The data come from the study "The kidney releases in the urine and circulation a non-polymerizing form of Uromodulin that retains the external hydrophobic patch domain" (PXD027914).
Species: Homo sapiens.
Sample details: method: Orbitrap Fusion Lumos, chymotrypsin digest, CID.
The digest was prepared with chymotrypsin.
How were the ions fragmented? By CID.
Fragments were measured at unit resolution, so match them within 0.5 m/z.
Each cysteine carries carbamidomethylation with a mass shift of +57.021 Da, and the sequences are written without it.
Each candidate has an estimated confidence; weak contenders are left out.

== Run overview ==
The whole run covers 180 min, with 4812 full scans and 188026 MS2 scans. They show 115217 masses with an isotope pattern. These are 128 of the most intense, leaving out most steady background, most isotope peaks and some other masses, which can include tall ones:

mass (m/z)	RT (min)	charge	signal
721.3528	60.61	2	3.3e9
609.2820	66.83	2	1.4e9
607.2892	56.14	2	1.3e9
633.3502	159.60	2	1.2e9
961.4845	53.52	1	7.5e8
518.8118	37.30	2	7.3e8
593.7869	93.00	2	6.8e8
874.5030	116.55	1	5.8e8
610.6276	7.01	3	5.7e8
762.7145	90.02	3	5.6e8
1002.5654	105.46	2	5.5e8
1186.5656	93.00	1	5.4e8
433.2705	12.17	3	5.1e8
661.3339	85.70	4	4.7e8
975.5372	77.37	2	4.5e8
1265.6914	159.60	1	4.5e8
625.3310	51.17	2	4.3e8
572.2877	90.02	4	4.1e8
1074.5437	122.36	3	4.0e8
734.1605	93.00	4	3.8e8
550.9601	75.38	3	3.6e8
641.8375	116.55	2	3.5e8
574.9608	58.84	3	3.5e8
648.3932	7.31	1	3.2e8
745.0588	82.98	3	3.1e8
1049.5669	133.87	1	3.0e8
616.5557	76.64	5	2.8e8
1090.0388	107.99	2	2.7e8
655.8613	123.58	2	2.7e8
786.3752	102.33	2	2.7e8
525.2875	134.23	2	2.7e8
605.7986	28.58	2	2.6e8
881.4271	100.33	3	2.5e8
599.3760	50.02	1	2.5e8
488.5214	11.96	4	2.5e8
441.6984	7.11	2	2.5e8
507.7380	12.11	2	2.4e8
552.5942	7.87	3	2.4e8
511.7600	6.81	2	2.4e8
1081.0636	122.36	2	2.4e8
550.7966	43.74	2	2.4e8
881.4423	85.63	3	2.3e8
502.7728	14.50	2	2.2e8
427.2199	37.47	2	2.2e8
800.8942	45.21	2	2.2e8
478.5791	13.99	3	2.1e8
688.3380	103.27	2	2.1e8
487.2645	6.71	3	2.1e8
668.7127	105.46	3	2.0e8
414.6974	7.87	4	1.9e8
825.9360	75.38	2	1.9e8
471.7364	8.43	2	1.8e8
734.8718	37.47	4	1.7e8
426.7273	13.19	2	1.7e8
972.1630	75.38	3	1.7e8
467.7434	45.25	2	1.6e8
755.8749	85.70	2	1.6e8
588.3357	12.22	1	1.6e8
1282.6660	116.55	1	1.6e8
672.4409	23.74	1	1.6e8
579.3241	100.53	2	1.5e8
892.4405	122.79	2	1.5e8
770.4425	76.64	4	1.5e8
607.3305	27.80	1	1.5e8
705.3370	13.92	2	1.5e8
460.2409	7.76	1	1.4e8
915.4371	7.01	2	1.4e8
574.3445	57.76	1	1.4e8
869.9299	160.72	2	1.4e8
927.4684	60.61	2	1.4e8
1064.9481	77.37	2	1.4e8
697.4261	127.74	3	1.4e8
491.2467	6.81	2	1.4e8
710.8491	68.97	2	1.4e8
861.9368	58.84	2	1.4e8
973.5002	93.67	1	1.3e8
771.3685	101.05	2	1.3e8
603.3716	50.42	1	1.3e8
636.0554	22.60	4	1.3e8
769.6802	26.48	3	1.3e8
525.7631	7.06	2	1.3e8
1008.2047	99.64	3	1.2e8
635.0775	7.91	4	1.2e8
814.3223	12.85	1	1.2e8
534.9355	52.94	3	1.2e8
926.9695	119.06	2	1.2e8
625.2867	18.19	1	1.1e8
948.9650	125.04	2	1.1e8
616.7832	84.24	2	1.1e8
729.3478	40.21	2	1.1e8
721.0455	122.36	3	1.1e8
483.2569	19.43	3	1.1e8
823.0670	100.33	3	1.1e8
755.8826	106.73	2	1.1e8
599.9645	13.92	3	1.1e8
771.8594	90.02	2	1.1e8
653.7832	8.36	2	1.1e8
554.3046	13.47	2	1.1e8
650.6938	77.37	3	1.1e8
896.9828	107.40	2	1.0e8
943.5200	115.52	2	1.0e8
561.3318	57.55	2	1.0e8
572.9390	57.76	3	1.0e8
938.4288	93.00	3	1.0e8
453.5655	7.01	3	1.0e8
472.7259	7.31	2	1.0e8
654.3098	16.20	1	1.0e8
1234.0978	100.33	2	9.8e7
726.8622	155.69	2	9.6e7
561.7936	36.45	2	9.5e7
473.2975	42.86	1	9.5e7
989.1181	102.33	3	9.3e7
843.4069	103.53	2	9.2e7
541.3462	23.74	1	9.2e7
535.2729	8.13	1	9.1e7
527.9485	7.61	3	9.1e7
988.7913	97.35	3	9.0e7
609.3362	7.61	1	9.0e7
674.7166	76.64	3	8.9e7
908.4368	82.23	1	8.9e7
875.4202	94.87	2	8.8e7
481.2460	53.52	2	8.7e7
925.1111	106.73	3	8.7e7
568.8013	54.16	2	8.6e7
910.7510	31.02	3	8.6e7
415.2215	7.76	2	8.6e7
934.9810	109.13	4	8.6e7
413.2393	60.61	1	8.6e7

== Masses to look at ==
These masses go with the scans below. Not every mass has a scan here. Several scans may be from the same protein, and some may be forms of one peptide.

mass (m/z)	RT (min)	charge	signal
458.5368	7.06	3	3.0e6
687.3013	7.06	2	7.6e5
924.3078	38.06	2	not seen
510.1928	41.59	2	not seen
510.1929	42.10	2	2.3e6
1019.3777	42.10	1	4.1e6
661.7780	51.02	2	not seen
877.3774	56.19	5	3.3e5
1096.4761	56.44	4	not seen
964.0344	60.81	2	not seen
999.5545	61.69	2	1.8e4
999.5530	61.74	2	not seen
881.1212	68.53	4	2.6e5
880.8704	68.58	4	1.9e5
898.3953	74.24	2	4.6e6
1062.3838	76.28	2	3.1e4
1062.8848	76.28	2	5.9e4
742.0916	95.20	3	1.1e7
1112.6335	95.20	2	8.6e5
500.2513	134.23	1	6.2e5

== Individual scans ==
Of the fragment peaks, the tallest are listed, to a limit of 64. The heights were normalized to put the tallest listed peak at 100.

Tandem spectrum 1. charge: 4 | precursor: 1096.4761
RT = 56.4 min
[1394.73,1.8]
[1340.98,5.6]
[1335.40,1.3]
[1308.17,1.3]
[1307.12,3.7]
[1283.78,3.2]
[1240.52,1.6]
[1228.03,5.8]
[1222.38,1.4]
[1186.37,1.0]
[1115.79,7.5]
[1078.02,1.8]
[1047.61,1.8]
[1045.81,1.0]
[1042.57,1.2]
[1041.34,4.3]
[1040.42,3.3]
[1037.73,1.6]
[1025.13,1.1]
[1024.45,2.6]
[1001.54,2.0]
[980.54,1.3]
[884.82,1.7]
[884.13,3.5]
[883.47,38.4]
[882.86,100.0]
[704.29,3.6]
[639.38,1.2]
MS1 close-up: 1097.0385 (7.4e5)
Interpretation: SCVNKDPCHGVTCRPQETCKEQGGQGVCLPNYEATCW (confidence 0.60)
Protein: IgGFc-binding protein (FCGBP, Q9Y6R7), if the peptide is right
Matched peaks:
b6	704.29
b27+++	1024.45
y8	1040.42

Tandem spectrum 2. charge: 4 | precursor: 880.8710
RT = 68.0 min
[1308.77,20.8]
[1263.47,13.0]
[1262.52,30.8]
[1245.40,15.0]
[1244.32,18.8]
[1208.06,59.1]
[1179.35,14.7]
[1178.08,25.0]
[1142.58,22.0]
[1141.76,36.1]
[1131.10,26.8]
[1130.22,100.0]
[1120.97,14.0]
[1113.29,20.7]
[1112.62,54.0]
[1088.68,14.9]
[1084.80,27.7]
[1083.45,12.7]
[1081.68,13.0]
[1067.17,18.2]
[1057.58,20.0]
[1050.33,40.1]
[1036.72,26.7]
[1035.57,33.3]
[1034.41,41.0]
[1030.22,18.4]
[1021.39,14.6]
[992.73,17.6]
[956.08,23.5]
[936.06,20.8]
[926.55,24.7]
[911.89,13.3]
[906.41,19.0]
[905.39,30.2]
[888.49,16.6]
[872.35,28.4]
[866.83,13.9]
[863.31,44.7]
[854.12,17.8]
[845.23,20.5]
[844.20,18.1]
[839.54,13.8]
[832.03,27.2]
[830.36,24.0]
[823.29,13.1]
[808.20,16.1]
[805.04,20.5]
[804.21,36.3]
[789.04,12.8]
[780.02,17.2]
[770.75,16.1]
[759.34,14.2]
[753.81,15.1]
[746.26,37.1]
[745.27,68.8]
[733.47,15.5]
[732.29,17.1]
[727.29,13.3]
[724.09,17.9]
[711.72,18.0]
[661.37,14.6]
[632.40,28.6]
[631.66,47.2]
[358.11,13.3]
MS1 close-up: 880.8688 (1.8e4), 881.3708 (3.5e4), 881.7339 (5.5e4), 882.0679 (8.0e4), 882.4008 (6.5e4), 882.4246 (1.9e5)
Interpretation: VSACQ[Deamidated]AAGGHVEPWRNETFCPMECPQNSHY (confidence 0.35); VSACQAAGGHVEPWRN[Deamidated]ETFCPMECPQNSHY (confidence 0.35)
Positional isomers that this scan does not fully resolve.
Protein: IgGFc-binding protein (FCGBP, Q9Y6R7), if the peptide is right
Matched peaks for the first candidate:
y10++	631.66
y6-H2O	727.29
y6	745.27
b15++	804.21
y7	905.39
y7 13C	906.41
y8	1034.41
b19++	1050.33
b20-H2O++	1120.97
b20++	1130.22
b22++	1244.32
y10	1262.52
y10 13C	1263.47
b23++	1308.77

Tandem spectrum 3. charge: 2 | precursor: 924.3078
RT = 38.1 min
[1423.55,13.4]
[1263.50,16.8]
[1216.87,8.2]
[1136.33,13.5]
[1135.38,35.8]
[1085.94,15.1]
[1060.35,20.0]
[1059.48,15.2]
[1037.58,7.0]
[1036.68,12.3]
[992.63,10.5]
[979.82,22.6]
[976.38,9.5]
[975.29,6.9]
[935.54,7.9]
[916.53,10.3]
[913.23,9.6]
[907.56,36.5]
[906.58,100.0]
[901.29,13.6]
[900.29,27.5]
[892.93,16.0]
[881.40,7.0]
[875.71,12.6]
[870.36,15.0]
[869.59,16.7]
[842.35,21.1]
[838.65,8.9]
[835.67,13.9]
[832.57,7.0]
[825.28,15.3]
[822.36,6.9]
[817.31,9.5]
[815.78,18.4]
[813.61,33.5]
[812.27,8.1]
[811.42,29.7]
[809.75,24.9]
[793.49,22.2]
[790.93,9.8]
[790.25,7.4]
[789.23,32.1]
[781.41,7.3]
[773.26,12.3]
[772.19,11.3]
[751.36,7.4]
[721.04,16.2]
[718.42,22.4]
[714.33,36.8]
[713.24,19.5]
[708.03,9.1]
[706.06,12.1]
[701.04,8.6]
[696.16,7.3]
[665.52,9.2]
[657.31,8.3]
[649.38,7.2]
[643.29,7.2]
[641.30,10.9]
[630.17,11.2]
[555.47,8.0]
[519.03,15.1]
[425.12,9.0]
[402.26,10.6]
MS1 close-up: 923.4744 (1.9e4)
Interpretation: QCPDGCAEGCQCDSGF (confidence 0.90)
Protein: IgGFc-binding protein (FCGBP, Q9Y6R7)
Matched peaks:
y4	425.12
y6-NH3	696.16
y6	713.24
b6	718.42
b7-NH3	772.19
b7	789.23
b7 13C	790.25
b8-H2O	900.29
y8-NH3	913.23
b9	975.29
y9	1059.48
b10	1135.38
b10 13C	1136.33
b11	1263.50
b12	1423.55

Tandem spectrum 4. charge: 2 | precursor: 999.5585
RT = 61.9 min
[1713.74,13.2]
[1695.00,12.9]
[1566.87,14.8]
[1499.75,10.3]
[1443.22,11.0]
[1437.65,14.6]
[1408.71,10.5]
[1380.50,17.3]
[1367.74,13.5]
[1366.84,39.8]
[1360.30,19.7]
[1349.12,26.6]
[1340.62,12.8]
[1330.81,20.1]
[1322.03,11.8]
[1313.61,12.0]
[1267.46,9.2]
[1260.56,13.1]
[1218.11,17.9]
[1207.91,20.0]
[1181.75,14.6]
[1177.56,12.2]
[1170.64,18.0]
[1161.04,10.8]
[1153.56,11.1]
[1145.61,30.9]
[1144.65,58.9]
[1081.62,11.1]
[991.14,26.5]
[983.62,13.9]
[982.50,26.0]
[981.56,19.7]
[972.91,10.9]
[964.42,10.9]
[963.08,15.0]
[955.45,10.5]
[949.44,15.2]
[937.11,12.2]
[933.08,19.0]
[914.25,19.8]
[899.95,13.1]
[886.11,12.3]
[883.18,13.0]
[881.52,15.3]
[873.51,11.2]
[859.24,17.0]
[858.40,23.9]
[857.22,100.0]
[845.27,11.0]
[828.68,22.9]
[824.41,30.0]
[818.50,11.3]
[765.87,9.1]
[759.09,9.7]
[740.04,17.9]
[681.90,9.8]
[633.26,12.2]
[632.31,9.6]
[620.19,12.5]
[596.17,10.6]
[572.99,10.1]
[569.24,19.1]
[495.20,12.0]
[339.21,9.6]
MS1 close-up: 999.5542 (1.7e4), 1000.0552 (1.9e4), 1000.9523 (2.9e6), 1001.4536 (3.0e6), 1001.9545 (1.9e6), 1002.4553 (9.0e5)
Interpretation: TALPVSVADGRISVAQGASKA (confidence 0.99)
Protein: IgGFc-binding protein (FCGBP, Q9Y6R7)
Matched peaks:
b6	569.24
y12++	572.99
y7	632.31
y16++	759.09
y9	818.50
y18++	857.22
y12	1144.65
y12 13C	1145.61
y14-NH3	1313.61
y14	1330.81
b14	1366.84
b14 13C	1367.74
b15	1437.65
y16-NH3	1499.75
y18-H2O	1695.00

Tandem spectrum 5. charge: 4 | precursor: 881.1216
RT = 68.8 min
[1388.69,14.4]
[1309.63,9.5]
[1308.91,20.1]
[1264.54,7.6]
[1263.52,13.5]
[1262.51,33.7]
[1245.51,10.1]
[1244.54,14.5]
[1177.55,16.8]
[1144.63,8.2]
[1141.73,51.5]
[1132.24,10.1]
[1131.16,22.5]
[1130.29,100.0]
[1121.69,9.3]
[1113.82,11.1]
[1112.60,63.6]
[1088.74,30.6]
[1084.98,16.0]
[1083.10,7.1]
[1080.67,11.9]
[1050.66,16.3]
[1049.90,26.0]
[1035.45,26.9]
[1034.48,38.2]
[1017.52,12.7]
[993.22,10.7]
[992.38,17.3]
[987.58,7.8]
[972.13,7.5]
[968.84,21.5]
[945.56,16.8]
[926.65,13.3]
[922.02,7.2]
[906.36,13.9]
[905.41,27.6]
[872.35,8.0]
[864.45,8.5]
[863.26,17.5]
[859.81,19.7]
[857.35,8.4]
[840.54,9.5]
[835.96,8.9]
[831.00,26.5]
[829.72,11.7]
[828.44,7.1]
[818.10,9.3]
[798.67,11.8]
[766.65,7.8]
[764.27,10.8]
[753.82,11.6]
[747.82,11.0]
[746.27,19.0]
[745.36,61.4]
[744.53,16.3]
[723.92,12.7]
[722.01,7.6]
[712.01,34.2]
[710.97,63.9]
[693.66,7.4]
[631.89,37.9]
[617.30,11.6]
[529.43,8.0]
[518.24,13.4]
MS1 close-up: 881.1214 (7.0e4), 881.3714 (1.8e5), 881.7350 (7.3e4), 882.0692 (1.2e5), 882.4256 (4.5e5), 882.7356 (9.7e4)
Interpretation: VSACQAAGGHVEPWRN[Deamidated]ETFCPMECPQNSHY via the M+1 peak (confidence 0.80); VSACQ[Deamidated]AAGGHVEPWRNETFCPMECPQNSHY via the M+1 peak (confidence 0.05)
Protein: IgGFc-binding protein (FCGBP, Q9Y6R7)
Matched peaks for the first candidate:
b6	617.30
y10++	631.89
y6 or b8	745.36
y19+++	828.44
y13++	835.96
y7	905.41
y7 13C	906.36
y8	1034.48
y8 13C	1035.45
b19++	1049.90
y27+++	1088.74
y28+++	1112.60
b20++	1130.29
y18++	1177.55
y10	1262.51
y10 13C	1263.52
b23++	1308.91
y22++ or b24++	1388.69

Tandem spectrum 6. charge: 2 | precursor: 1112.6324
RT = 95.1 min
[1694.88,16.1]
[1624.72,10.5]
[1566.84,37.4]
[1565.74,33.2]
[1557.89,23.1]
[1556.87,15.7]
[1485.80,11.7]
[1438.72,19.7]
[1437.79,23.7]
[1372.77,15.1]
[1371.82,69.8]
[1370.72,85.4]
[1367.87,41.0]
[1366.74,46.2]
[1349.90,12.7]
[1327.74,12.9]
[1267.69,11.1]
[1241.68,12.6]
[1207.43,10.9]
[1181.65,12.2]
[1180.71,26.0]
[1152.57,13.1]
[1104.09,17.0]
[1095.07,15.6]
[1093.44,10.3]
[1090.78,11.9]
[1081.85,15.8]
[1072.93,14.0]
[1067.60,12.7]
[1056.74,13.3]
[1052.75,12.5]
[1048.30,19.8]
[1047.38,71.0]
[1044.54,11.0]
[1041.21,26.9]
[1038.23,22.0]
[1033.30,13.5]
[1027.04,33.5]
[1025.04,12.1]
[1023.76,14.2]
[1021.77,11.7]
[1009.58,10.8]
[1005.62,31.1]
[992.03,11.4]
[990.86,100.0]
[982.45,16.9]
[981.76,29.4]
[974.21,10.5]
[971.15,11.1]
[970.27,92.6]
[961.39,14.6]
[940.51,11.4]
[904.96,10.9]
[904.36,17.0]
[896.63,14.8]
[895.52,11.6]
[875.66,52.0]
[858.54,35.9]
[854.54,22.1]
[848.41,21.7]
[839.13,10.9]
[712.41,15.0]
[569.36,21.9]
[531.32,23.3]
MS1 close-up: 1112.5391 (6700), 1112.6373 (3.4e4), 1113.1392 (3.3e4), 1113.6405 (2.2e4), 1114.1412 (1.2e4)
Compared with scan 4, the neutral mass is about 226.15 Da heavier. Shared peaks include scan 4's b6, b14 and b15. Moved by the same mass, divided by the ion's charge: scan 4's y7 to 858.54 (y9 here), y9 to 1044.54 (y11 here), y12 to 1370.72 (y14 here), y14 to 1556.87 (y16 here), y18++ to 970.27 (y20++ here).
Interpretation: TALPVSVADGRISVAQGASKALL (confidence 0.90)
Protein: IgGFc-binding protein (FCGBP, Q9Y6R7)
Matched peaks:
y5	531.32
b6	569.36
b9	854.54
y9	858.54
y10-NH3	940.51
y20++	970.27
b21++	990.86
y21++	1027.04
y11	1044.54
b22++	1047.38
b11	1067.60
b12	1180.71
b12 13C	1181.65
b13	1267.69
b14	1366.74
b14 13C	1367.87
y14	1370.72
y14 13C	1371.82
b15	1437.79
b15 13C	1438.72
y15	1485.80
y16	1556.87
b16	1565.74
b16 13C	1566.84

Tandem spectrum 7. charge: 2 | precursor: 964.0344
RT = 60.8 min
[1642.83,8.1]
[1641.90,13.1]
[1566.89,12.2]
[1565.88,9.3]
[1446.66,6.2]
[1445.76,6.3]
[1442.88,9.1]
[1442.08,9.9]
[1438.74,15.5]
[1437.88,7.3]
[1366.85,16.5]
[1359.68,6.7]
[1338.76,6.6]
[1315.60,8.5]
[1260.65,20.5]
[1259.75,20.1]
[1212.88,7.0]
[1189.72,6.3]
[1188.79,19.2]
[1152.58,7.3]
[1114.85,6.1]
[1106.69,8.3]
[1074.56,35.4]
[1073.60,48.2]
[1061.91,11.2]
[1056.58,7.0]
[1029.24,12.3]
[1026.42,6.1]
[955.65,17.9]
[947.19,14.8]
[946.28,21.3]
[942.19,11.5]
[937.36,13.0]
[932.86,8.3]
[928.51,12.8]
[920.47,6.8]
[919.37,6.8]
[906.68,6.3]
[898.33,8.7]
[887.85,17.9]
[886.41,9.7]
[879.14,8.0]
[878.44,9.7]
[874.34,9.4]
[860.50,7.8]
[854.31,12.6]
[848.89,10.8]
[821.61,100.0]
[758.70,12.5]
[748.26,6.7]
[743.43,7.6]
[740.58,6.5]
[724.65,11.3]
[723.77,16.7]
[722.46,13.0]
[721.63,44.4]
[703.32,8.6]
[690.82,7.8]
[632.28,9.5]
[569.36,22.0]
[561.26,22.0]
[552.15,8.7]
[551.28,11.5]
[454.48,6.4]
Relative to scan 4, this peptide measures about 71.05 Da lighter. Recurring here: that scan's b6, b14 and b15. Moved by the same mass, divided by the ion's charge: scan 4's y7 to 561.26 (y6 here), y12 to 1073.60 (y11 here), y14 to 1259.75 (y13 here), y16++ to 723.77 (y15++ here), y18++ to 821.61 (y17++ here).
Interpretation: TALPVSVADGRISVAQGASK (confidence 0.99)
Protein: IgGFc-binding protein (FCGBP, Q9Y6R7)
Matched peaks:
a5	454.48
b6-H2O	551.28
y6	561.26
b6	569.36
b8-H2O	721.63
b8-H2O 13C	722.46
y15++	723.77
y17++	821.61
b9	854.31
y9	860.50
y11-NH3	1056.58
y11	1073.60
y11 13C	1074.56
a12	1152.58
y12	1188.79
y12 13C	1189.72
y13	1259.75
a14	1338.76
b14	1366.85
b15	1437.88
y15	1445.76
y15 13C	1446.66
b16	1565.88
y17	1641.90
y17 13C	1642.83

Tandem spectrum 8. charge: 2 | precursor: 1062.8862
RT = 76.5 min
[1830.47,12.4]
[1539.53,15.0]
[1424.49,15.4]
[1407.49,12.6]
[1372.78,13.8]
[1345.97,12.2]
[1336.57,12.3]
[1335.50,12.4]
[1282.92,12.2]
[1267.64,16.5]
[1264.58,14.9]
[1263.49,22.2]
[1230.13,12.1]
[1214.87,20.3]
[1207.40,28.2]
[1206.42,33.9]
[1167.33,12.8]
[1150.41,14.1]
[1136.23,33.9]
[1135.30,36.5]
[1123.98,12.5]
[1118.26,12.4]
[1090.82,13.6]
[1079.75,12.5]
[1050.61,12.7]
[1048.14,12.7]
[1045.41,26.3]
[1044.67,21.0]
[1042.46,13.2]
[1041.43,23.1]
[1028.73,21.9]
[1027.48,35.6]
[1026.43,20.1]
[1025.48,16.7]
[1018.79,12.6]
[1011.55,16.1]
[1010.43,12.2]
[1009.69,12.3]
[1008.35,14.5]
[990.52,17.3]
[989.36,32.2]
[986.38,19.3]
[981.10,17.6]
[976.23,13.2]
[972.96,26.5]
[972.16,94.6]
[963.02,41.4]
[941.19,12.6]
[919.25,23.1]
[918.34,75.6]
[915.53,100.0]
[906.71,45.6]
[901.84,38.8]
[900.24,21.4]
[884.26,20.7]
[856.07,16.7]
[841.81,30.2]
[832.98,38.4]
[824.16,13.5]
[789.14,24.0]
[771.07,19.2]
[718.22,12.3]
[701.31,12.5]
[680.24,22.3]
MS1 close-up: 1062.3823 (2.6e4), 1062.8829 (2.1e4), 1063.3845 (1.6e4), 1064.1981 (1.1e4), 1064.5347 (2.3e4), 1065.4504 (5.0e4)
Interpretation: QCPDGCAEGCQCDSGFLY via the M+1 peak (confidence 0.80); QCPDGCAEGCQ[Deamidated]CDSGFLY (confidence 0.05)
The 1 Da shift has two readings: isotope or deamidation.
Protein: IgGFc-binding protein (FCGBP, Q9Y6R7)
Matched peaks for the first candidate:
y6	701.31
b6	718.22
b7	789.14
b8-H2O	900.24
b8	918.34
b8 13C	919.25
y8	989.36
y8 13C	990.52
b10-NH3	1118.26
b10	1135.30
y10	1206.42
y10 13C	1207.40
b11	1263.49
b11 13C	1264.58
y11	1335.50
y11 13C	1336.57

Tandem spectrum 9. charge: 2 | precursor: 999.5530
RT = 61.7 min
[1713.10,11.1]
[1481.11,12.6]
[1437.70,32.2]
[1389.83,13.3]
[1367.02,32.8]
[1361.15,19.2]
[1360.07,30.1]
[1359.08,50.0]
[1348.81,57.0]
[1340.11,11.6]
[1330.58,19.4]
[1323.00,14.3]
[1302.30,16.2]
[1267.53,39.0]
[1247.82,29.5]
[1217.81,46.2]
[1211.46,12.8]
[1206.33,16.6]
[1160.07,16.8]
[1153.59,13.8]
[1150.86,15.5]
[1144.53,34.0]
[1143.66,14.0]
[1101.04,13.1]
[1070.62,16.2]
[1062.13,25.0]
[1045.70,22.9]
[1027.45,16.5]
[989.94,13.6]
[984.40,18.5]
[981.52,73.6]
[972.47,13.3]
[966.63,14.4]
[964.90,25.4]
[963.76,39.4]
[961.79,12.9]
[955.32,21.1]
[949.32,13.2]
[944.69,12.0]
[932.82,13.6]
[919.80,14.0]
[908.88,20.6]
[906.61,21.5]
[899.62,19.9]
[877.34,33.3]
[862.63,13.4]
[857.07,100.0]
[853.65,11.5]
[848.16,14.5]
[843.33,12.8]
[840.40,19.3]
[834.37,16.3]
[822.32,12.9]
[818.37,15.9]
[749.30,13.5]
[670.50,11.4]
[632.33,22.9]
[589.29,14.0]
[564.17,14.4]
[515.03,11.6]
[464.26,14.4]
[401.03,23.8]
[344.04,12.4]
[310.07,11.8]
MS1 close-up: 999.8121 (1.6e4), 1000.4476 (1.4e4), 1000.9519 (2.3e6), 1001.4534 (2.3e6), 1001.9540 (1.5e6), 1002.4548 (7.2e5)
Same precursor as scan 4 and at about the same time. Shared peaks include that scan's b15, y7, y9, y12, y14 and y18++.
Interpretation: TALPVSVADGRISVAQGASKA (confidence 0.90)
Protein: IgGFc-binding protein (FCGBP, Q9Y6R7)
Matched peaks:
b5-H2O	464.26
y7	632.33
y9	818.37
y18++	857.07
y12	1144.53
b13	1267.53
y14	1330.58
b14-H2O	1348.81
b15	1437.70

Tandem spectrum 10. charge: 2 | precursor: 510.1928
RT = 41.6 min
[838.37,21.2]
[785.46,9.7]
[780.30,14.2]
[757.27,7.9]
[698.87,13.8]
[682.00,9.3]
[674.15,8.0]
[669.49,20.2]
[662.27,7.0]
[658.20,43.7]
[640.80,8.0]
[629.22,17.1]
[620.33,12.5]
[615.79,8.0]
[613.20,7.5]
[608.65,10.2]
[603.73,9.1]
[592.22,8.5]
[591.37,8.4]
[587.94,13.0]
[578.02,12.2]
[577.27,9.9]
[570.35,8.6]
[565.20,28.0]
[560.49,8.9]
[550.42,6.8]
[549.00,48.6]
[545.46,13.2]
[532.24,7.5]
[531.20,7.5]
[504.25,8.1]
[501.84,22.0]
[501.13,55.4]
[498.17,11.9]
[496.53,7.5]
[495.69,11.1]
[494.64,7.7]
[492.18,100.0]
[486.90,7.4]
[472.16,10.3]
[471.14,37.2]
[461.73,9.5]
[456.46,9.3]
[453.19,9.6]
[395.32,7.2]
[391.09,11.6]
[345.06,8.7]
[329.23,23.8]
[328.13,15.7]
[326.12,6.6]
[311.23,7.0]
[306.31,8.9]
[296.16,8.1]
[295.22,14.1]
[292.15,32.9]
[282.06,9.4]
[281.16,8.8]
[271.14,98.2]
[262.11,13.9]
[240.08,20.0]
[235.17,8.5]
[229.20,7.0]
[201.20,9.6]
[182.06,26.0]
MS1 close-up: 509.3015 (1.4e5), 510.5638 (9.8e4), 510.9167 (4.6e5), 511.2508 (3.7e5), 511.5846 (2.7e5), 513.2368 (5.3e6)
Interpretation: DFQGTCEY (confidence 0.99)
Protein: IgGFc-binding protein (FCGBP, Q9Y6R7)
Matched peaks:
y1	182.06
a2	235.17
y2	311.23
b3	391.09
y3	471.14
y3 13C	472.16
precursor-H2O++	501.13
b5-H2O	531.20
b5-NH3	532.24
y5	629.22
y6	757.27
b7	838.37

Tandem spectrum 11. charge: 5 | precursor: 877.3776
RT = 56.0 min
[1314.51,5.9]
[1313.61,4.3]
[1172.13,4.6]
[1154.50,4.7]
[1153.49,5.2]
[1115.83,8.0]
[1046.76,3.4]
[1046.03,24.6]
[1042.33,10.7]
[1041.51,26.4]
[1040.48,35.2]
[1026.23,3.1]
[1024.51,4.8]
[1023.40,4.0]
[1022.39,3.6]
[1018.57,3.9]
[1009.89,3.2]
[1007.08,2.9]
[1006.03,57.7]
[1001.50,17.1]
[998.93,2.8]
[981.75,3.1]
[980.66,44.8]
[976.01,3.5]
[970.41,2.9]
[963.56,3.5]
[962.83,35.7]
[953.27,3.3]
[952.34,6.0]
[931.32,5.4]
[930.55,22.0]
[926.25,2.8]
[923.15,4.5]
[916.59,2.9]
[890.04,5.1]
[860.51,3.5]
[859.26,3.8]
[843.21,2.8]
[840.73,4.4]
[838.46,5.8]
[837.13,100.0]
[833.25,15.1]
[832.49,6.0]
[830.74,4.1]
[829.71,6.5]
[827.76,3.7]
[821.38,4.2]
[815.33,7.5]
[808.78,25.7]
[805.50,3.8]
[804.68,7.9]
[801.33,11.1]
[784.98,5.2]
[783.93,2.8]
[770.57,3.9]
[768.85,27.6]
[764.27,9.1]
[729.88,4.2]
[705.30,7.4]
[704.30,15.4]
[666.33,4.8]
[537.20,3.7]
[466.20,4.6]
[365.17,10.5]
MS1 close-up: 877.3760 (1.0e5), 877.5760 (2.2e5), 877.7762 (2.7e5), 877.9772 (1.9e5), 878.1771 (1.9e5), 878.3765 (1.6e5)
Interpretation: SCVNKDPCHGVTCRPQETCKEQGGQGVCLPNYEATCW (confidence 0.90)
Protein: IgGFc-binding protein (FCGBP, Q9Y6R7)
Matched peaks:
y2	365.17
y3	466.20
y4	537.20
y5	666.33
b6	704.30
b6 13C	705.30
b7	801.33
y8-NH3	1023.40
y8	1040.48
y8 13C	1041.51
y9	1153.49
y9 13C	1154.50
y10	1313.61

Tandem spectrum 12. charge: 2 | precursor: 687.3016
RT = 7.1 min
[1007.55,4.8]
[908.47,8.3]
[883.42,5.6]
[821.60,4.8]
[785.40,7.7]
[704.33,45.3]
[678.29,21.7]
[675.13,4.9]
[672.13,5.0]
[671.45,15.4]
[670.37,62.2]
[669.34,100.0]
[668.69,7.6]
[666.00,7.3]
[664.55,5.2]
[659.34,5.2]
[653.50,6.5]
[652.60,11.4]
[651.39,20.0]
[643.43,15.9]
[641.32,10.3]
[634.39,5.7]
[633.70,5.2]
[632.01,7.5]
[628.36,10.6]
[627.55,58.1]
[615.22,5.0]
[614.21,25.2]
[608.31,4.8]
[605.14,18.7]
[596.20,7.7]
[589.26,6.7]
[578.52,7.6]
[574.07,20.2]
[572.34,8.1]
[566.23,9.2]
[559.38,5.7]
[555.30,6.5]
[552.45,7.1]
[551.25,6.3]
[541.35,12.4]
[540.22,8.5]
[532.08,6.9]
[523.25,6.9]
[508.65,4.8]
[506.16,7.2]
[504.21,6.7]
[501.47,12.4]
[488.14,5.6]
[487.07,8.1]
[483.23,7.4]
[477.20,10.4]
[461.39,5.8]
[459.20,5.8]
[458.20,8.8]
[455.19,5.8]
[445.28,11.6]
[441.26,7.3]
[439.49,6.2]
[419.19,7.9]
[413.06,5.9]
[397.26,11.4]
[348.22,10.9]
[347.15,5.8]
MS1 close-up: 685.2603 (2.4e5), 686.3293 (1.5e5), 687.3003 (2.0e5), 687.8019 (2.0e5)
Interpretation: SCVNKDPCHGVT (confidence 0.99)
Protein: IgGFc-binding protein (FCGBP, Q9Y6R7)
Matched peaks:
b3	347.15
b5-NH3	572.34
b5	589.26
precursor-H2O++	678.29
b6	704.33
y7	785.40

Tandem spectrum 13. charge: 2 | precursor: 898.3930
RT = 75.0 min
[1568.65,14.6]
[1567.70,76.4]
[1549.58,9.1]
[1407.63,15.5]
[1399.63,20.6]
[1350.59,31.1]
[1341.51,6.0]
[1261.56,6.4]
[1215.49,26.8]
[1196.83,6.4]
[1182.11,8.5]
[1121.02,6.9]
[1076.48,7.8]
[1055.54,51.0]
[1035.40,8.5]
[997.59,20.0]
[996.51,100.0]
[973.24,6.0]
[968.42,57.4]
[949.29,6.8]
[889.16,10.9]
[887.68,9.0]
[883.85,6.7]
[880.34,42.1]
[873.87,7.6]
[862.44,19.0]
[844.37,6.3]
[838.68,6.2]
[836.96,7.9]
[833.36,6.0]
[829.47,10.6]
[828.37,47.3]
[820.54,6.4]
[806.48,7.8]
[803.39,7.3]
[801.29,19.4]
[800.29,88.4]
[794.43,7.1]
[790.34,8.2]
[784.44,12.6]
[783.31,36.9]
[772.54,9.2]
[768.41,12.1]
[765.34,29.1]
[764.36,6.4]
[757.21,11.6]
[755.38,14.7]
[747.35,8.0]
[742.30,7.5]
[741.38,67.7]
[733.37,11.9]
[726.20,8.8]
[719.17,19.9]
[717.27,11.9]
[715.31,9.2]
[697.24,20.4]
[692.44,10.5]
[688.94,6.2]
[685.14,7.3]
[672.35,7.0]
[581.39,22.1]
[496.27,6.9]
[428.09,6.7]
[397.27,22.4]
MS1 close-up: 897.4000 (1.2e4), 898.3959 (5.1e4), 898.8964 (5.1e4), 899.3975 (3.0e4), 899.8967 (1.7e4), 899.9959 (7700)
Interpretation: EVCGPPCPASCPSPAPL (confidence 0.90); ECVGPPCPASCPSPAPL (confidence 0.10)
Two adjacent residues could be the other way round.
Protein: IgGFc-binding protein (FCGBP, Q9Y6R7)
Matched peaks for the first candidate:
y4	397.27
b4-H2O	428.09
y6	581.39
y7	741.38
y7 13C	742.30
b7	800.29
b7 13C	801.29
y8	828.37
y8 13C	829.47
b9	968.42
y10	996.51
y10 13C	997.59
b10	1055.54
b11	1215.49
y13	1350.59
b13	1399.63
y14	1407.63
b15-H2O or y15-H2O	1549.58
y15	1567.70
y15 13C	1568.65

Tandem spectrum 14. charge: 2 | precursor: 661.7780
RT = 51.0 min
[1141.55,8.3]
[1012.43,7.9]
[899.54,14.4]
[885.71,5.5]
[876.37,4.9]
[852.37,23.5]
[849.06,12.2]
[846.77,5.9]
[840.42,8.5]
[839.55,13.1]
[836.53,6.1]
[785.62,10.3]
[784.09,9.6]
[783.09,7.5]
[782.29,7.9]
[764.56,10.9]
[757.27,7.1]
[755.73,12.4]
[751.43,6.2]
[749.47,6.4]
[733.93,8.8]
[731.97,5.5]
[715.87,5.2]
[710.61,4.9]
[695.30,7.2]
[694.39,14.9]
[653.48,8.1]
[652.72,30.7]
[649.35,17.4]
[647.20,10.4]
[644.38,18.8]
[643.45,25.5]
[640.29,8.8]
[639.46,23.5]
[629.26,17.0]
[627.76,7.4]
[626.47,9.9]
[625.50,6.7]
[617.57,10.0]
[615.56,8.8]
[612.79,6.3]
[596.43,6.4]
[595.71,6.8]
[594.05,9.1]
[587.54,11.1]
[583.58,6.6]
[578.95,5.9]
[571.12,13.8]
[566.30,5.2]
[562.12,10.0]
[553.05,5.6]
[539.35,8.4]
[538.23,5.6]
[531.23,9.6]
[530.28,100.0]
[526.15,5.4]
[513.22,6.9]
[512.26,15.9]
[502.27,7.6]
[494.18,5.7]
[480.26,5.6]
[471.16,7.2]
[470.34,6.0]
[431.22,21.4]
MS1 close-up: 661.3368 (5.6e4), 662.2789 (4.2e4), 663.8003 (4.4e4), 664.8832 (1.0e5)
Against scan 10, this peptide measures about 303.17 Da heavier. The peaks in common include that scan's y3, y5 and y6. Shifted by that mass: scan 10's b3 to 694.39 (b5 here), b7 to 1141.55 (b9 here).
Interpretation: RFDFQGTCEY (confidence 0.99)
Protein: IgGFc-binding protein (FCGBP, Q9Y6R7)
Matched peaks:
y3	471.16
a4	538.23
b4	566.30
y5	629.26
precursor-H2O++	652.72
b5	694.39
b5 13C	695.30
b6	751.43
y6	757.27
b7	852.37
b8	1012.43
b9	1141.55

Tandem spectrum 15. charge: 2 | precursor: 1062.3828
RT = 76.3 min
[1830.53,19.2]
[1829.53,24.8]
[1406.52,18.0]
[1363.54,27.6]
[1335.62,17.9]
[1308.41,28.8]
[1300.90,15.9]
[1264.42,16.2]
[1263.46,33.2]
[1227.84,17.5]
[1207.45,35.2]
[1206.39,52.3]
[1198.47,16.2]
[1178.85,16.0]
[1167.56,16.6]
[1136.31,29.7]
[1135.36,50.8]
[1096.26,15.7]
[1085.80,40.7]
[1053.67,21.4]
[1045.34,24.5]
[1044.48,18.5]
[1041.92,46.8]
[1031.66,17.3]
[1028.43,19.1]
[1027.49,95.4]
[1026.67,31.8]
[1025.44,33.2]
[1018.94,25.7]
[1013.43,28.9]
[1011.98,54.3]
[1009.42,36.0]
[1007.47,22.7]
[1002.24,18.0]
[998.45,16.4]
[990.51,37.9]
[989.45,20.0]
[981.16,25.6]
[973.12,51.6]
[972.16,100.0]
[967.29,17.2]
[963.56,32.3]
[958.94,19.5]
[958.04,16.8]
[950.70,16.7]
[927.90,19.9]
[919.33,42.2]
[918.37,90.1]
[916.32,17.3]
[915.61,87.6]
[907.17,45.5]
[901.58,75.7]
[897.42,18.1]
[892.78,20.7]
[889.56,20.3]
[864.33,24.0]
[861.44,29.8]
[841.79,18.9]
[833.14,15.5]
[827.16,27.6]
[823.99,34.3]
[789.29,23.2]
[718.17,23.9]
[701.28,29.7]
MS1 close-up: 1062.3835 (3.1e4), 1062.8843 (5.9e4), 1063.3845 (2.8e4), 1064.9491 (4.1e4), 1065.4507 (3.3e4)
Compared with scan 3, this peptide measures about 276.15 Da heavier. Shared peaks include that scan's b6, b7, b10 and b11. Moved by the same mass: scan 3's y4 to 701.28 (y6 here), y6 to 989.45 (y8 here), y9 to 1335.62 (y11 here).
Interpretation: QCPDGCAEGCQCDSGFLY (confidence 0.90)
Protein: IgGFc-binding protein (FCGBP, Q9Y6R7)
Matched peaks:
y6	701.28
b6	718.17
b7	789.29
y7	861.44
b8	918.37
b8 13C	919.33
y8	989.45
precursor-H2O++	1053.67
b10	1135.36
b10 13C	1136.31
y10	1206.39
y10 13C	1207.45
b11	1263.46
b11 13C	1264.42
y11	1335.62
y12	1406.52
b16	1829.53
b16 13C	1830.53

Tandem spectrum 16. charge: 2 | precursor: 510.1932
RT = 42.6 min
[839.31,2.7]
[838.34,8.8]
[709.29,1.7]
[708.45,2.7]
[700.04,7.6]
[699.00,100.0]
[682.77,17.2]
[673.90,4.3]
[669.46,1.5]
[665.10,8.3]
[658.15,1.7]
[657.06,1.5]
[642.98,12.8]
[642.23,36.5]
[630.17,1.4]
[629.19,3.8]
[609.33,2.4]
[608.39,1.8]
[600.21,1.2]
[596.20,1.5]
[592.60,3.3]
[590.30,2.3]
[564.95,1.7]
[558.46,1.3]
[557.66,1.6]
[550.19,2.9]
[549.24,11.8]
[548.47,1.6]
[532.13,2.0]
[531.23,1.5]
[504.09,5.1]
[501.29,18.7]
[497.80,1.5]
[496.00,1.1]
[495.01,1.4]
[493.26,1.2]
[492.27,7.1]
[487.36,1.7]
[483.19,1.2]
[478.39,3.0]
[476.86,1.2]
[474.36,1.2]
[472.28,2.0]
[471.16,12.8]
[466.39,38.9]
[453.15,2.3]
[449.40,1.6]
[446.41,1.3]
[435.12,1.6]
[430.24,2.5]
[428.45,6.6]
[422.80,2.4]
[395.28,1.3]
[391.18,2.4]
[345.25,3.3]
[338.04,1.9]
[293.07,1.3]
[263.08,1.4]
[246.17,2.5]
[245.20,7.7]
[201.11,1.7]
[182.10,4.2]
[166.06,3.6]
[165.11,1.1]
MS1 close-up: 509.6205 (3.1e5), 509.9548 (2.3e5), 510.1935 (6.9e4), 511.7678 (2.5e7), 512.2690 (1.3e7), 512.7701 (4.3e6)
The same precursor as scan 10. Shared peaks include scan 10's b3, b7, y1, y3 and y5.
Interpretation: DFQGTCEY (confidence 0.99)
Protein: IgGFc-binding protein (FCGBP, Q9Y6R7)
Matched peaks:
y1	182.10
b2-H2O	245.20
b3	391.18
b4-H2O	430.24
y3-H2O	453.15
y3	471.16
y3 13C	472.28
precursor-H2O++	501.29
b5-NH3	532.13
b5	549.24
b5 13C	550.19
y5	629.19
y5 13C	630.17
b7	838.34
b7 13C	839.31

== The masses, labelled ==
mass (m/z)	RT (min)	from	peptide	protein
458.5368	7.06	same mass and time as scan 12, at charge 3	SCVNKDPCHGVT	FCGBP
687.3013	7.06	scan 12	SCVNKDPCHGVT	FCGBP
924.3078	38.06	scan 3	QCPDGCAEGCQCDSGF	FCGBP
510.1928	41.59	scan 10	DFQGTCEY	FCGBP
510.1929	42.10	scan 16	DFQGTCEY	FCGBP
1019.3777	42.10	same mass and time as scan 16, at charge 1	DFQGTCEY	FCGBP
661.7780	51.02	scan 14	RFDFQGTCEY	FCGBP
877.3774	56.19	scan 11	SCVNKDPCHGVTCRPQETCKEQGGQGVCLPNYEATCW	FCGBP
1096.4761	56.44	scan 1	SCVNKDPCHGVTCRPQETCKEQGGQGVCLPNYEATCW (uncertain)	FCGBP, if the peptide is right
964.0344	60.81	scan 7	TALPVSVADGRISVAQGASK	FCGBP
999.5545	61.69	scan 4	TALPVSVADGRISVAQGASKA	FCGBP
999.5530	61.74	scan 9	TALPVSVADGRISVAQGASKA	FCGBP
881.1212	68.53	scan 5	VSACQAAGGHVEPWRN[Deamidated]ETFCPMECPQNSHY via the M+1 peak (uncertain)	FCGBP
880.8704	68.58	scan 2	VSACQ[Deamidated]AAGGHVEPWRNETFCPMECPQNSHY (only a guess)	FCGBP, if the peptide is right
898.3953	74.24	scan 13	EVCGPPCPASCPSPAPL	FCGBP
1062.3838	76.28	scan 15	QCPDGCAEGCQCDSGFLY	FCGBP
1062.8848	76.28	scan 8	QCPDGCAEGCQCDSGFLY via the M+1 peak (uncertain)	FCGBP
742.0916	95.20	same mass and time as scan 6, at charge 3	TALPVSVADGRISVAQGASKALL	FCGBP
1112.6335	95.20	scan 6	TALPVSVADGRISVAQGASKALL	FCGBP
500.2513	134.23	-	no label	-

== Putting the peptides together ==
- Scans 3, 4, 5, 6, 7, 8, 9, 10, 11, 12, 13, 14, 15 and 16: 11 peptides of IgGFc-binding protein (FCGBP, Q9Y6R7). These scans cover residues 2758-2775, 2839-2875, 3158-3174, 3288-3297, 3911-3940 and 4163-4185 of its 5405 residues. Scans 1 and 2 may belong here too.